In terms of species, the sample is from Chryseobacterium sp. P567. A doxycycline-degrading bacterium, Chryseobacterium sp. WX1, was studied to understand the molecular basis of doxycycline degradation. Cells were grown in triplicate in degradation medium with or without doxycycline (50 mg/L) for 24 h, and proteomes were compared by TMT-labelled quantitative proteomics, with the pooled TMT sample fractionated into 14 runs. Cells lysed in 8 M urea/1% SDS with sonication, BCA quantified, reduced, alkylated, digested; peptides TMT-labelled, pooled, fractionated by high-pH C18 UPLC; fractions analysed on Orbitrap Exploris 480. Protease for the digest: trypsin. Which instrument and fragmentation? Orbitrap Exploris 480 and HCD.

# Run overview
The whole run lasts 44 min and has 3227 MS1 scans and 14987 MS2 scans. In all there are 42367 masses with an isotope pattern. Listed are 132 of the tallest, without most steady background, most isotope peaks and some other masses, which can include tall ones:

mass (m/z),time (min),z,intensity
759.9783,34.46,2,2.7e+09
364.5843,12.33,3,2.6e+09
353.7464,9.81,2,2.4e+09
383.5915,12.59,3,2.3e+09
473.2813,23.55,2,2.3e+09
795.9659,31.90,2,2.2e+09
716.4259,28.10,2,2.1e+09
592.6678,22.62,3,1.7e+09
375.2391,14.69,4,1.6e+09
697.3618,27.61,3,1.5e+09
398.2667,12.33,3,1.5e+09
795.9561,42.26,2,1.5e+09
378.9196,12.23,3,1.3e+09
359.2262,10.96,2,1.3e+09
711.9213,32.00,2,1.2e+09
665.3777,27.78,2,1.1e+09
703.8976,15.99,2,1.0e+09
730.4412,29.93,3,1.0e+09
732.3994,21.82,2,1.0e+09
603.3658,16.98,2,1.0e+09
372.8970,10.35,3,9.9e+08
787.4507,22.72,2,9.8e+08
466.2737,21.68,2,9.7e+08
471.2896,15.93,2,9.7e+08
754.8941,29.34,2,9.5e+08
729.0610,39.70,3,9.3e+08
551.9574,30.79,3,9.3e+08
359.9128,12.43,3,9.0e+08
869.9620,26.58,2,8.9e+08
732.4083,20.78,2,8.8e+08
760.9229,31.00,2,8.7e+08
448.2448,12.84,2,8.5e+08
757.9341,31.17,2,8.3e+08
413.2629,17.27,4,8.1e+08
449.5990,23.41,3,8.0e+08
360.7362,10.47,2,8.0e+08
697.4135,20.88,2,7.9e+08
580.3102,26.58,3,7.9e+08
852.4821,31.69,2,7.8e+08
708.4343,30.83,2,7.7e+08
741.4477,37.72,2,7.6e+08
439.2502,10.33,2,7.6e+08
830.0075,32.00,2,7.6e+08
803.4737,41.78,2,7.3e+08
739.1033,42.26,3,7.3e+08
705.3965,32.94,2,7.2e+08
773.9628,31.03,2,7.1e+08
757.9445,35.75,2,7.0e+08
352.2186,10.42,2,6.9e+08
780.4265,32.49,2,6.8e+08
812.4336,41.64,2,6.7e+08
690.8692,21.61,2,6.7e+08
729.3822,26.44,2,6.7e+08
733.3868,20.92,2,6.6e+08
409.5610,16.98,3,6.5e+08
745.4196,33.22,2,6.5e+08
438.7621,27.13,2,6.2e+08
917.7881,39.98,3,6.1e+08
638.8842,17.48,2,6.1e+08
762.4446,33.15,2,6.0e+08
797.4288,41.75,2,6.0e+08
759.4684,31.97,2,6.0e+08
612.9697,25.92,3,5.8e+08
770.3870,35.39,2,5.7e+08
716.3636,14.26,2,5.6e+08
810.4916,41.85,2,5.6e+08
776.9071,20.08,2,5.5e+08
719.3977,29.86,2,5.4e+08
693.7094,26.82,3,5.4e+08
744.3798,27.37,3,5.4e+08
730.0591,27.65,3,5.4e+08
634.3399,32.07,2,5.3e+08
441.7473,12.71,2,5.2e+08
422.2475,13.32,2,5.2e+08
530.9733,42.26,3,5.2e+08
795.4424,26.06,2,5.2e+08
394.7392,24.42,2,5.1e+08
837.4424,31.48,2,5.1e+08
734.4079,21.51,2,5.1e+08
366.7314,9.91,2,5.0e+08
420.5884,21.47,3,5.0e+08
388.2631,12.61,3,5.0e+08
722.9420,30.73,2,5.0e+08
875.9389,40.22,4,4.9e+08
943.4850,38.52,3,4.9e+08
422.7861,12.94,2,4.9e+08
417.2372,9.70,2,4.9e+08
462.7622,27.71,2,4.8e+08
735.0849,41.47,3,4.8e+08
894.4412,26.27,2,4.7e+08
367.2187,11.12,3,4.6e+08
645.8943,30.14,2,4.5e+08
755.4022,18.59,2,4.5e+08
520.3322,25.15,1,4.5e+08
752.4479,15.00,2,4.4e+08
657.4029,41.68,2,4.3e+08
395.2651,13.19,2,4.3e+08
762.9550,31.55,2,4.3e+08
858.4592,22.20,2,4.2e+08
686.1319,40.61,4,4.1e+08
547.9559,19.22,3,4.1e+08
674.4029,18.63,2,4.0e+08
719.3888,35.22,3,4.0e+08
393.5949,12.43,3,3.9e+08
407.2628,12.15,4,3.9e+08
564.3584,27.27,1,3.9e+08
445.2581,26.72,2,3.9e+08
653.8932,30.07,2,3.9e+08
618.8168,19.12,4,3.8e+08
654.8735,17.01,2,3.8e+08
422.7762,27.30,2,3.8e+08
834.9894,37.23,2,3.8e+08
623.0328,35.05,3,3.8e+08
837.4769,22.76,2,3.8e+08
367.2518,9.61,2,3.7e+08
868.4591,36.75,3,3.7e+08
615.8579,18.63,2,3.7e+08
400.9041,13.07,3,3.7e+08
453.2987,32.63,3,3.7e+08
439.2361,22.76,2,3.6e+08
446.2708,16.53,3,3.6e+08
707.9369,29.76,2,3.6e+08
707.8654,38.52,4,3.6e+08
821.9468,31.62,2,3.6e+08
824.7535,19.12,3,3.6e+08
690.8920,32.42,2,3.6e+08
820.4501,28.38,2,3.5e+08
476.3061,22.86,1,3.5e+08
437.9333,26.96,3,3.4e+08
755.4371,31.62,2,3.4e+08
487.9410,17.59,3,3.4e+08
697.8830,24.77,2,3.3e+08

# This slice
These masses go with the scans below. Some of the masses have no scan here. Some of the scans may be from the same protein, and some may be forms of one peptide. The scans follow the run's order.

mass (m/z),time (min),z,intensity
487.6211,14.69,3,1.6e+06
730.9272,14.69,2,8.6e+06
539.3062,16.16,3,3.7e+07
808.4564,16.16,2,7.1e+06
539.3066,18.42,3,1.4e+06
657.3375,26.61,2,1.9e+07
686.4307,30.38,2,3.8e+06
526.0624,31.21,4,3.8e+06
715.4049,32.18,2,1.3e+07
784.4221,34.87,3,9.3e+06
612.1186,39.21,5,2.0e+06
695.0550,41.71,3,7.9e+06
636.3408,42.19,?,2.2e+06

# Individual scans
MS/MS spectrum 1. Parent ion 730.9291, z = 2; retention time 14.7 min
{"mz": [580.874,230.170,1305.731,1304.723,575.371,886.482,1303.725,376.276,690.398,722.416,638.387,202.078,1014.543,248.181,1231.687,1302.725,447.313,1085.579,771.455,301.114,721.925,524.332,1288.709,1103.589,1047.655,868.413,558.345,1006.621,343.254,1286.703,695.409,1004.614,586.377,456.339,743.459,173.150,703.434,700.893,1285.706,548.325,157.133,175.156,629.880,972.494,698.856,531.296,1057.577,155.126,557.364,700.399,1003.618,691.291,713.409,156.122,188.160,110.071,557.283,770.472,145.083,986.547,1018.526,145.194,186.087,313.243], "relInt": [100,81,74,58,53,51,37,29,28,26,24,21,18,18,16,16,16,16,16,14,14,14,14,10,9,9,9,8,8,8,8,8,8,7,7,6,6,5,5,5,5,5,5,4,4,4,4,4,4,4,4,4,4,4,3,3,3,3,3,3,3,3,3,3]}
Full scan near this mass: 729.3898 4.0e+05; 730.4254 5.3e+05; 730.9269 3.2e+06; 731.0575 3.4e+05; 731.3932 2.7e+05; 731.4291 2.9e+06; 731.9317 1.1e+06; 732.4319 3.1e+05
ID: ANDLK[+229.1629]DQAK[+229.1629] - firm
Protein: YtxH domain-containing protein (EU348_22025, A0A411DTI9, Chryseobacterium indologenes)
Fragment assignments:
* 186.087 = b2+
* 230.170 = cleaved tag
* 301.114 = b3+
* 376.276 = y1+
* 447.313 = y2+
* 524.332 = y5++
* 557.364 = y3-H2O+
* 558.345 = y3-NH3+
* 575.371 = y3+
* 580.874 = y6++
* 586.377 = DLK[+229.1629] internal
* 629.880 = y7-NH3++
* 638.387 = y7++
* 690.398 = y4+
* 695.409 = y8++
* 721.925 = prec-H2O++
* 722.416 = prec-NH3++
* 743.459 = a5+
* 771.455 = b5+
* 886.482 = b6+
* 986.547 = a7+
* 1014.543 = b7+
* 1047.655 = y5+
* 1057.577 = a8+
* 1085.579 = b8+

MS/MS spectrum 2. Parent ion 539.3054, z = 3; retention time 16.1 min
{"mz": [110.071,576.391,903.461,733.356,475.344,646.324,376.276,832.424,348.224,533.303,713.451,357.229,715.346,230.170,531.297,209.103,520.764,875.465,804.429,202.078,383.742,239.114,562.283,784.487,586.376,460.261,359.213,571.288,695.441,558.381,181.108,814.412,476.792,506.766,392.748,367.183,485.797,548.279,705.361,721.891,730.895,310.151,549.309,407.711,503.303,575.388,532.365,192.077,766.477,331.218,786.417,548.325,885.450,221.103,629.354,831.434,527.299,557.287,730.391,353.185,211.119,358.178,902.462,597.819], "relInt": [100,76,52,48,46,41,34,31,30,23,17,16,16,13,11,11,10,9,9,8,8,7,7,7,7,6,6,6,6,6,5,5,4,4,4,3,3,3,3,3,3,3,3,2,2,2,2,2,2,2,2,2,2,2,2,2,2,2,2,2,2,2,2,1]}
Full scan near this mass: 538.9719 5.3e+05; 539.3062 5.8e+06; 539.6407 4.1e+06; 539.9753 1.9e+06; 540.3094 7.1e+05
ID: [+229.1629]-ETAN[+0.9840]SVAHTVK[+229.1629] - firm
Protein: YtxH domain-containing protein (EU348_22025, A0A411DTI9, Chryseobacterium indologenes)
Fragment assignments:
* 110.071 = Imm-H
* 181.108 = AH-CO internal
* 209.103 = AH internal
* 211.119 = HT-CO internal
* 221.103 = HT-H2O internal
* 230.170 = cleaved tag
* 239.114 = HT internal
* 310.151 = AHT internal
* 331.218 = a1+
* 348.224 = y4-H2O++
* 357.229 = y4++
* 359.213 = b1+
* 376.276 = y1+
* 383.742 = y5-H2O++
* 392.748 = y5++
* 460.261 = b2+
* 475.344 = y2+
* 476.792 = y7-H2O++
* 485.797 = y7++
* 503.303 = a3+
* 520.764 = b8++
* 531.297 = b3+
* 533.303 = prec-H2O+++
* 558.381 = y3-H2O+
* 562.283 = b9-H2O++
* 571.288 = b9++
* 576.391 = y3+
* 629.354 = y10++
* 646.324 = b4+
* 695.441 = y4-H2O+
* 705.361 = a5+
* 713.451 = y4+
* 715.346 = b5-H2O+
* 733.356 = b5+
* 766.477 = y5-H2O+
* 784.487 = y5+
* 804.429 = a6+
* 814.412 = b6-H2O+
* 832.424 = b6+
* 875.465 = a7+
* 885.450 = b7-H2O+
* 903.461 = b7+

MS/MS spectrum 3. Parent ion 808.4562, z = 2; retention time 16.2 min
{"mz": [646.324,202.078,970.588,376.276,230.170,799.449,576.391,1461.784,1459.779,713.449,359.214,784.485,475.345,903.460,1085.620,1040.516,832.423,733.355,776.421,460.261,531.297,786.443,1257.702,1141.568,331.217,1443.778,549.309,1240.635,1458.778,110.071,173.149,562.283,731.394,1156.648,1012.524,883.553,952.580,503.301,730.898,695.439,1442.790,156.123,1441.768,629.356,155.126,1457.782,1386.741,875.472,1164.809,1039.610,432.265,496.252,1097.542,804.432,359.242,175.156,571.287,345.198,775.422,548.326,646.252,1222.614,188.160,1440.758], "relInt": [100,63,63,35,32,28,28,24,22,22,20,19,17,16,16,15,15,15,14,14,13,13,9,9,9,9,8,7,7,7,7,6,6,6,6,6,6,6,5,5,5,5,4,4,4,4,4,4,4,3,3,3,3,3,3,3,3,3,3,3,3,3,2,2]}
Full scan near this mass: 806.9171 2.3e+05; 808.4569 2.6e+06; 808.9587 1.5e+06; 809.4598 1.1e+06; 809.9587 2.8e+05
The same neutral mass as scan 2, at another charge and at about the same time. Recurring here: that scan's b7+, b9++, y1+, y2+, y3+, y4+, y5+ and y10++.
ID: [+229.1629]-ETAN[+0.9840]SVAHTVK[+229.1629] - firm
Protein: YtxH domain-containing protein (EU348_22025, A0A411DTI9, Chryseobacterium indologenes)
Fragment assignments:
* 110.071 = Imm-H
* 230.170 = cleaved tag
* 331.217 = a1+
* 359.214 = b1+
* 376.276 = y1+
* 432.265 = a2+
* 460.261 = b2+
* 475.345 = y2+
* 503.301 = a3+
* 531.297 = b3+
* 562.283 = b9-H2O++
* 571.287 = b9++
* 576.391 = y3+
* 629.356 = y10++
* 646.324 = b4+
* 695.439 = y4-H2O+
* 713.449 = y4+
* 733.355 = b5+
* 784.485 = y5+
* 799.449 = prec-H2O++
* 804.432 = a6+
* 832.423 = b6+
* 875.472 = a7+
* 883.553 = y6+
* 903.460 = b7+
* 952.580 = y7-H2O+
* 970.588 = y7+
* 1012.524 = a8+
* 1040.516 = b8+
* 1085.620 = y8+
* 1141.568 = b9+
* 1156.648 = y9+
* 1222.614 = b10-H2O+
* 1240.635 = b10+
* 1257.702 = y10+

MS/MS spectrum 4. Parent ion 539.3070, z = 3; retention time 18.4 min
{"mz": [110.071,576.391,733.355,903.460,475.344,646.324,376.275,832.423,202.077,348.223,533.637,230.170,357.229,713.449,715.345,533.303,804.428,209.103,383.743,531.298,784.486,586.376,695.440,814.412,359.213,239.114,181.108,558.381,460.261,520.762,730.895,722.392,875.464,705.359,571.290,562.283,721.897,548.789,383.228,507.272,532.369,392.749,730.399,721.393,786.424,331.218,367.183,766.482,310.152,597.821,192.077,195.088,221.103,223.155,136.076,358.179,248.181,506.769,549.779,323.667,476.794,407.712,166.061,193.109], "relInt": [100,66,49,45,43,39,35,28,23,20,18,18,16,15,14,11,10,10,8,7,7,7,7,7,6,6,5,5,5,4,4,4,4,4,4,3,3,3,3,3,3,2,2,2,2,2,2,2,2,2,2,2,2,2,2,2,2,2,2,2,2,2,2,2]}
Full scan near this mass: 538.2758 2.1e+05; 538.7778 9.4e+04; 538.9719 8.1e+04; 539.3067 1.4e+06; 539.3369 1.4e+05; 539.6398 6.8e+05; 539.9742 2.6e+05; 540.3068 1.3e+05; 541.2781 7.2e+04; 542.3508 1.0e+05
Same neutral mass as scan 3, in a different charge state, but 2 min later. Recurring here: that scan's b6+, b7+, b9++, y1+, y2+, y3+, y4+ and y5+.
ID: [+229.1629]-ETAN[+0.9840]SVAHTVK[+229.1629] - firm
Protein: YtxH domain-containing protein (EU348_22025, A0A411DTI9, Chryseobacterium indologenes)
Fragment assignments:
* 110.071 = Imm-H
* 181.108 = AH-CO internal
* 209.103 = AH internal
* 221.103 = HT-H2O internal
* 230.170 = cleaved tag
* 239.114 = HT internal
* 310.152 = AHT internal
* 331.218 = a1+
* 348.223 = y4-H2O++
* 357.229 = y4++
* 359.213 = b1+
* 376.275 = y1+
* 383.743 = y5-H2O++
* 392.749 = y5++
* 460.261 = b2+
* 475.344 = y2+
* 476.794 = y7-H2O++
* 520.762 = b8++
* 531.298 = b3+
* 533.303 = prec-H2O+++
* 533.637 = prec-H2O+++ isotope
* 558.381 = y3-H2O+
* 562.283 = b9-H2O++
* 571.290 = b9++
* 576.391 = y3+
* 646.324 = b4+
* 695.440 = y4-H2O+
* 705.359 = a5+
* 713.449 = y4+
* 715.345 = b5-H2O+
* 733.355 = b5+
* 766.482 = y5-H2O+
* 784.486 = y5+
* 804.428 = a6+
* 814.412 = b6-H2O+
* 832.423 = b6+
* 875.464 = a7+
* 903.460 = b7+

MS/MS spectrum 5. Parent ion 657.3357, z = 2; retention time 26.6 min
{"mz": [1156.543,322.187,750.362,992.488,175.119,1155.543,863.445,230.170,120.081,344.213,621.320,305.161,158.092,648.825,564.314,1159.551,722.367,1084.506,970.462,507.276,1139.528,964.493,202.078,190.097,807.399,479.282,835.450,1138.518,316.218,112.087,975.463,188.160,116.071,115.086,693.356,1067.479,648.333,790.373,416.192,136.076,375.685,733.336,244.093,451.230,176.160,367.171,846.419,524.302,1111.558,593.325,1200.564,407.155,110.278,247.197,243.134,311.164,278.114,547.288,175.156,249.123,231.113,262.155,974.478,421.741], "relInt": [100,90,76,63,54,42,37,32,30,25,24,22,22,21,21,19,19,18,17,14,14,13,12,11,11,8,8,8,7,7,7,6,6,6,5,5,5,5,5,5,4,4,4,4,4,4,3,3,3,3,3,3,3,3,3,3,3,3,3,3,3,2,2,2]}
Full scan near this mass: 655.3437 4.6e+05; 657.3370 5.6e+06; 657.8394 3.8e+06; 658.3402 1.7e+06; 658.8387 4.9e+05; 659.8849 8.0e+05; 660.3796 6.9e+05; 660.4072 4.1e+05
ID: [+229.1629]-NYNELEFR - firm
Protein: Cell surface protein SprA (sprA, A0A411DU86, Chryseobacterium indologenes)
Fragment assignments:
* 112.087 = Imm-R-NH3
* 120.081 = Imm-F
* 136.076 = Imm-Y
* 158.092 = y1-NH3+
* 175.119 = y1+
* 230.170 = cleaved tag
* 243.134 = EL internal
* 244.093 = NE internal
* 278.114 = YN internal
* 305.161 = y2-NH3+
* 316.218 = a1+
* 322.187 = y2+
* 344.213 = b1+
* 407.155 = YNE internal
* 451.230 = y3+
* 479.282 = a2+
* 507.276 = b2+
* 547.288 = y4-NH3+
* 564.314 = y4+
* 593.325 = a3+
* 621.320 = b3+
* 648.333 = prec-H2O++
* 648.825 = prec-NH3++
* 693.356 = y5+
* 722.367 = a4+
* 733.336 = b4-NH3+
* 750.362 = b4+
* 790.373 = y6-NH3+
* 807.399 = y6+
* 835.450 = a5+
* 846.419 = b5-NH3+
* 863.445 = b5+
* 964.493 = a6+
* 970.462 = y7+
* 974.478 = b6-H2O+
* 975.463 = b6-NH3+
* 992.488 = b6+

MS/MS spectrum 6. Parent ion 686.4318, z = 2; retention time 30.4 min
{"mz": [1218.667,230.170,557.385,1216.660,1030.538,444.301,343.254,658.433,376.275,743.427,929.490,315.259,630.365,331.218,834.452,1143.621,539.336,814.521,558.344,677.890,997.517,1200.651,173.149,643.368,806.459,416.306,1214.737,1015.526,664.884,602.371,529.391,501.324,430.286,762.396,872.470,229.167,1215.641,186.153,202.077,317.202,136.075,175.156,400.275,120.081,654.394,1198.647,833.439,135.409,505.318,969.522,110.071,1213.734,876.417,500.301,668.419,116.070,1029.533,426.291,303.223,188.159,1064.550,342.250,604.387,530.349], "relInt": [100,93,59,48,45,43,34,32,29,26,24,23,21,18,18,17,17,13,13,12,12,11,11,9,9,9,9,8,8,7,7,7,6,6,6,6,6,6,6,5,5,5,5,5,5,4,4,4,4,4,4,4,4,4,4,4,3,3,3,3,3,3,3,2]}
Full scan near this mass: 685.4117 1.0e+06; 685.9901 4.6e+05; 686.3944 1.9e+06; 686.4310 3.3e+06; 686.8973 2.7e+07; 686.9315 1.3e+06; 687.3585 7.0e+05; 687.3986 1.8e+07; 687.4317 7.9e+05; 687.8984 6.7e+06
ID: [+229.1629]-SLQPLVEK[+229.1629] - fair
Protein: Beta-ketoacyl synthase (EU348_12855, A0A411DNW5, Chryseobacterium indologenes), if the peptide is right
Fragment assignments:
* 230.170 = cleaved tag
* 317.202 = b1+
* 376.275 = y1+
* 430.286 = b2+
* 505.318 = y2+
* 530.349 = a3+
* 558.344 = b3+
* 604.387 = y3+
* 814.521 = y5+

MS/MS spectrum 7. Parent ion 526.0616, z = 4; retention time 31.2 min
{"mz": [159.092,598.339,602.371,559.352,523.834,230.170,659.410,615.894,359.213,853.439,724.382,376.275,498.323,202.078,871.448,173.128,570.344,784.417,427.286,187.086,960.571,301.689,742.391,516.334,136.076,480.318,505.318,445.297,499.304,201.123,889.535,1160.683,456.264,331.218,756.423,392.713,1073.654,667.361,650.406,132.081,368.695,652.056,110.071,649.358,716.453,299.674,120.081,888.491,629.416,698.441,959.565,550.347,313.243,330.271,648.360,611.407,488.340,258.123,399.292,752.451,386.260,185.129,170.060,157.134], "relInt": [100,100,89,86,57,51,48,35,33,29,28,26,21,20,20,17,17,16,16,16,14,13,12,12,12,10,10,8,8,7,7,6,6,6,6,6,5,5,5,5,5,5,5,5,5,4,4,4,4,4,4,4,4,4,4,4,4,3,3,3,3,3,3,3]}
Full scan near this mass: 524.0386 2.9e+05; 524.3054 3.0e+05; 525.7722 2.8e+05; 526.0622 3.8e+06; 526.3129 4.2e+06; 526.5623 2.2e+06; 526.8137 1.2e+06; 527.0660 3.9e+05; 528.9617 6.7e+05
ID: [+229.1629]-EPAAWSLASK[+229.1629]PEK[+229.1629] - firm
Protein: Cell surface protein SprA (sprA, A0A411DU86, Chryseobacterium indologenes)
Fragment assignments:
* 157.134 = LA-CO internal
* 159.092 = Imm-W
* 173.128 = SL-CO internal
* 185.129 = LA internal
* 201.123 = SL internal
* 230.170 = cleaved tag
* 258.123 = AW internal
* 301.689 = y3++
* 331.218 = a1+
* 359.213 = b1+
* 376.275 = y1+
* 427.286 = SK[+229.1629]-H2O internal
* 445.297 = SK[+229.1629] internal
* 456.264 = b2+
* 480.318 = y4++
* 498.323 = ASK[+229.1629]-H2O internal
* 499.304 = a3+
* 505.318 = y2+
* 516.334 = ASK[+229.1629] internal
* 523.834 = y5++
* 550.347 = y6-H2O++
* 559.352 = y6++
* 570.344 = a4+
* 598.339 = b4+
* 602.371 = y3+
* 615.894 = y7++
* 629.416 = LASK[+229.1629] internal
* 650.406 = y8-H2O++
* 659.410 = y8++
* 752.451 = y9++
* 756.423 = a5+
* 784.417 = b5+
* 853.439 = b6-H2O+
* 871.448 = b6+

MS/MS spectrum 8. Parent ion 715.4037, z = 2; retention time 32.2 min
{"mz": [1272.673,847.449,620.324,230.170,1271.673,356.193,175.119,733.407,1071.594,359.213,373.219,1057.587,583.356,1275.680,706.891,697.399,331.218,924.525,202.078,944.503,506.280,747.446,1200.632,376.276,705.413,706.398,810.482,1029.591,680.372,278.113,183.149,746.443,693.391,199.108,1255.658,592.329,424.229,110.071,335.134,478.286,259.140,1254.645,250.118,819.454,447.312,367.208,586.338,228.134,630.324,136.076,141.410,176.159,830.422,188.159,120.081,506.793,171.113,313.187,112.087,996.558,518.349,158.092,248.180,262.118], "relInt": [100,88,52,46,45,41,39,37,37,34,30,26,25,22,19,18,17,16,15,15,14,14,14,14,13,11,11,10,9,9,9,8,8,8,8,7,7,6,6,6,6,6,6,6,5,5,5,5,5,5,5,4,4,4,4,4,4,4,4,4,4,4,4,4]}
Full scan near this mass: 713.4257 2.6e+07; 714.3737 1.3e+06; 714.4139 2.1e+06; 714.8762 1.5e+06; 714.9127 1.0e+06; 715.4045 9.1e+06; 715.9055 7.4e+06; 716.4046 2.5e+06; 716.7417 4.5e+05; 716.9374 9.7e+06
ID: [+229.1629]-EFNINPIPTR - firm
Protein: Cell surface protein SprA (sprA, A0A411DU86, Chryseobacterium indologenes)
Fragment assignments:
* 112.087 = Imm-R-NH3
* 120.081 = Imm-F
* 158.092 = y1-NH3+
* 171.113 = PT-CO internal
* 175.119 = y1+
* 199.108 = PT internal
* 228.134 = NI internal
* 230.170 = cleaved tag
* 259.140 = y2-NH3+
* 262.118 = FN internal
* 331.218 = a1+
* 356.193 = y3-NH3+
* 359.213 = b1+
* 373.219 = y3+
* 478.286 = a2+
* 506.280 = b2+
* 583.356 = y5+
* 592.329 = a3+
* 620.324 = b3+
* 680.372 = y6-NH3+
* 697.399 = y6+
* 705.413 = a4+
* 706.398 = prec-H2O++
* 706.891 = prec-NH3++
* 733.407 = b4+
* 810.482 = y7+
* 819.454 = a5+
* 830.422 = b5-NH3+
* 847.449 = b5+
* 924.525 = y8+
* 944.503 = b6+
* 1029.591 = a7+
* 1057.587 = b7+
* 1071.594 = y9+

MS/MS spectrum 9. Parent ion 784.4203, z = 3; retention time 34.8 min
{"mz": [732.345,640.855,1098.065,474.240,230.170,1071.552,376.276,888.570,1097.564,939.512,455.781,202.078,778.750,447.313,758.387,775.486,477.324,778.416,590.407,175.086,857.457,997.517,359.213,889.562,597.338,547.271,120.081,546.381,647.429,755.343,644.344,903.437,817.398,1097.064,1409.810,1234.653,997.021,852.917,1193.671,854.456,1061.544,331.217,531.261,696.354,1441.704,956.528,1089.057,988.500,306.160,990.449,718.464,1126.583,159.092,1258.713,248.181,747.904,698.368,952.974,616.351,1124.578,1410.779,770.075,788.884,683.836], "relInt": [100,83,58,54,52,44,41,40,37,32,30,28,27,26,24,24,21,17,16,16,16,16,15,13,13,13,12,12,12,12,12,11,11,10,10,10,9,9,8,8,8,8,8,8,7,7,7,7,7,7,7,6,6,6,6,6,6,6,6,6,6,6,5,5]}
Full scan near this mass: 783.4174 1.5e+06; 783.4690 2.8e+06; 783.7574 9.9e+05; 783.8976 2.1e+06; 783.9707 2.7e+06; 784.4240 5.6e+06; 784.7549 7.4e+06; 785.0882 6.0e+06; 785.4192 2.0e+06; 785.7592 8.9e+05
ID: no reliable match

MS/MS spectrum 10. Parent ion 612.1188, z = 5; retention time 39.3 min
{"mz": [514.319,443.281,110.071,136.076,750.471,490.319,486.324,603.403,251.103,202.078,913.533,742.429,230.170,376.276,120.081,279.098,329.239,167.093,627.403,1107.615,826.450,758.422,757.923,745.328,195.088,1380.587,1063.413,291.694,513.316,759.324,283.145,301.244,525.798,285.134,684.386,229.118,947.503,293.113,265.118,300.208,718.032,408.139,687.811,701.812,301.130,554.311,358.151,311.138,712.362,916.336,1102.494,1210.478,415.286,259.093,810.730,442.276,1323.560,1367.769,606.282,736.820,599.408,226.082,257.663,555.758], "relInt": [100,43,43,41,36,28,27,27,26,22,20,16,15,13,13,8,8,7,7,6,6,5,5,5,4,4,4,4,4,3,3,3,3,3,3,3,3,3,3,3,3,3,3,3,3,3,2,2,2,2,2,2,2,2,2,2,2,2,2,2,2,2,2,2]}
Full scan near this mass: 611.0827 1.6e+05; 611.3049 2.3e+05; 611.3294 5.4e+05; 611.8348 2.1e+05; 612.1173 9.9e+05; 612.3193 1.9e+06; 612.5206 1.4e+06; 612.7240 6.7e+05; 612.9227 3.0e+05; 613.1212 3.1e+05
ID: [+229.1629]-VNAIDYEENQHFFIGHYFLNK[+229.1629] - firm
Protein: Cell surface protein SprA (sprA, A0A411DU86, Chryseobacterium indologenes)
Fragment assignments:
* 110.071 = Imm-H
* 120.081 = Imm-F
* 136.076 = Imm-Y
* 167.093 = GH-CO internal
* 195.088 = GH internal
* 229.118 = ID internal
* 230.170 = cleaved tag
* 251.103 = DY-CO internal
* 259.093 = EE internal
* 265.118 = YE-CO internal
* 279.098 = DY internal
* 283.145 = YF-CO internal
* 285.134 = HF internal
* 293.113 = YE internal
* 301.130 = HY internal
* 301.244 = a1+
* 311.138 = YF internal
* 329.239 = b1+
* 358.151 = GHY internal
* 376.276 = y1+
* 408.139 = DYE internal
* 415.286 = a2+
* 443.281 = b2+
* 486.324 = a3+
* 490.319 = y2+
* 514.319 = b3+
* 525.798 = y6++
* 554.311 = y7++
* 599.408 = a4+
* 603.403 = y3+
* 627.403 = b4+
* 684.386 = y9++
* 718.032 = y15+++
* 742.429 = b5+
* 750.471 = y4+
* 757.923 = y10++
* 758.422 = y10++ isotope
* 810.730 = y17+++
* 826.450 = y11++
* 913.533 = y5+
* 947.503 = y13++
* 1107.615 = y7+
* 1367.769 = y9+

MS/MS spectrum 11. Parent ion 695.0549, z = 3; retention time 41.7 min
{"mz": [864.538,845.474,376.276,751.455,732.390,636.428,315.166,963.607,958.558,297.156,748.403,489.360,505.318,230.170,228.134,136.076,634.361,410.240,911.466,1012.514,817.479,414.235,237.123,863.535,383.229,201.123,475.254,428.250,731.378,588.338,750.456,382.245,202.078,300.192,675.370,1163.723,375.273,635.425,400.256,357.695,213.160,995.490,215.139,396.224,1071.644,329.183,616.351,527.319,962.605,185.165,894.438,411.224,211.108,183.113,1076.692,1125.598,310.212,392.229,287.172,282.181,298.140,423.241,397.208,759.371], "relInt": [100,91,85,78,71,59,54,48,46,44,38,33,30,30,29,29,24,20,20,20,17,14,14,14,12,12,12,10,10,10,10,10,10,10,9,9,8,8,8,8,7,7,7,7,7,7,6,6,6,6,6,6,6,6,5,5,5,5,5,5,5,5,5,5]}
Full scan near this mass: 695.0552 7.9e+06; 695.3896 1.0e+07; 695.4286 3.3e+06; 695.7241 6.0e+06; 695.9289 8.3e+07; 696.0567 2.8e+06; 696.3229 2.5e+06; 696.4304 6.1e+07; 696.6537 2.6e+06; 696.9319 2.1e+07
ID: [+229.1629]-MNISGLIITYNEEK[+229.1629] - firm
Protein: Glycosyltransferase family 2 protein (EU348_01755, A0A411DTZ5, Chryseobacterium indologenes)
Fragment assignments:
* 136.076 = Imm-Y
* 183.113 = IS-H2O internal
* 201.123 = IS internal
* 215.139 = IT internal
* 228.134 = NI internal
* 230.170 = cleaved tag
* 297.156 = NIS-H2O internal
* 315.166 = NIS internal
* 376.276 = y1+
* 475.254 = b2+
* 505.318 = y2+
* 588.338 = b3+
* 616.351 = y3-H2O+
* 634.361 = y3+
* 675.370 = b4+
* 731.378 = y4-NH3+
* 732.390 = b5+
* 748.403 = y4+
* 817.479 = a6+
* 845.474 = b6+
* 894.438 = y5-NH3+
* 911.466 = y5+
* 958.558 = b7+
* 995.490 = y6-NH3+
* 1012.514 = y6+
* 1071.644 = b8+
* 1125.598 = y7+

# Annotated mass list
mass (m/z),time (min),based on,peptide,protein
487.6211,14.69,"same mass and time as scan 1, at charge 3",ANDLK[+229.1629]DQAK[+229.1629],YtxH domain-containing protein (A0A411DTI9)
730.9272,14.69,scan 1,ANDLK[+229.1629]DQAK[+229.1629],YtxH domain-containing protein (A0A411DTI9)
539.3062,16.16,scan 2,[+229.1629]-ETAN[+0.9840]SVAHTVK[+229.1629],YtxH domain-containing protein (A0A411DTI9)
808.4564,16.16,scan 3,[+229.1629]-ETAN[+0.9840]SVAHTVK[+229.1629],YtxH domain-containing protein (A0A411DTI9)
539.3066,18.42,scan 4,[+229.1629]-ETAN[+0.9840]SVAHTVK[+229.1629],YtxH domain-containing protein (A0A411DTI9)
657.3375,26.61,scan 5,[+229.1629]-NYNELEFR,sprA
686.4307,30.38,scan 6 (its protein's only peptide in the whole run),[+229.1629]-SLQPLVEK[+229.1629] (uncertain),"Beta-ketoacyl synthase (A0A411DNW5), if the peptide is right (rests on one peptide)"
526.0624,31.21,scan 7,[+229.1629]-EPAAWSLASK[+229.1629]PEK[+229.1629],sprA
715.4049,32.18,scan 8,[+229.1629]-EFNINPIPTR,sprA
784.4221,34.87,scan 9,no label,-
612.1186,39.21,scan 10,[+229.1629]-VNAIDYEENQHFFIGHYFLNK[+229.1629],sprA
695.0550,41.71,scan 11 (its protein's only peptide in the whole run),[+229.1629]-MNISGLIITYNEEK[+229.1629],Glycosyltransferase family 2 protein (A0A411DTZ5) (rests on one peptide)
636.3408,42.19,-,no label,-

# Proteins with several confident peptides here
- Scans 1, 2, 3 and 4: 2 peptides of YtxH domain-containing protein (EU348_22025, A0A411DTI9, Chryseobacterium indologenes). These scans cover residues 45-53 and 76-86 of its 116 residues.
- Scans 5, 7, 8 and 10: 4 peptides of Cell surface protein SprA (sprA, A0A411DU86, Chryseobacterium indologenes). These scans cover residues 284-304, 812-824, 1657-1666 and 1676-1683 of its 2347 residues.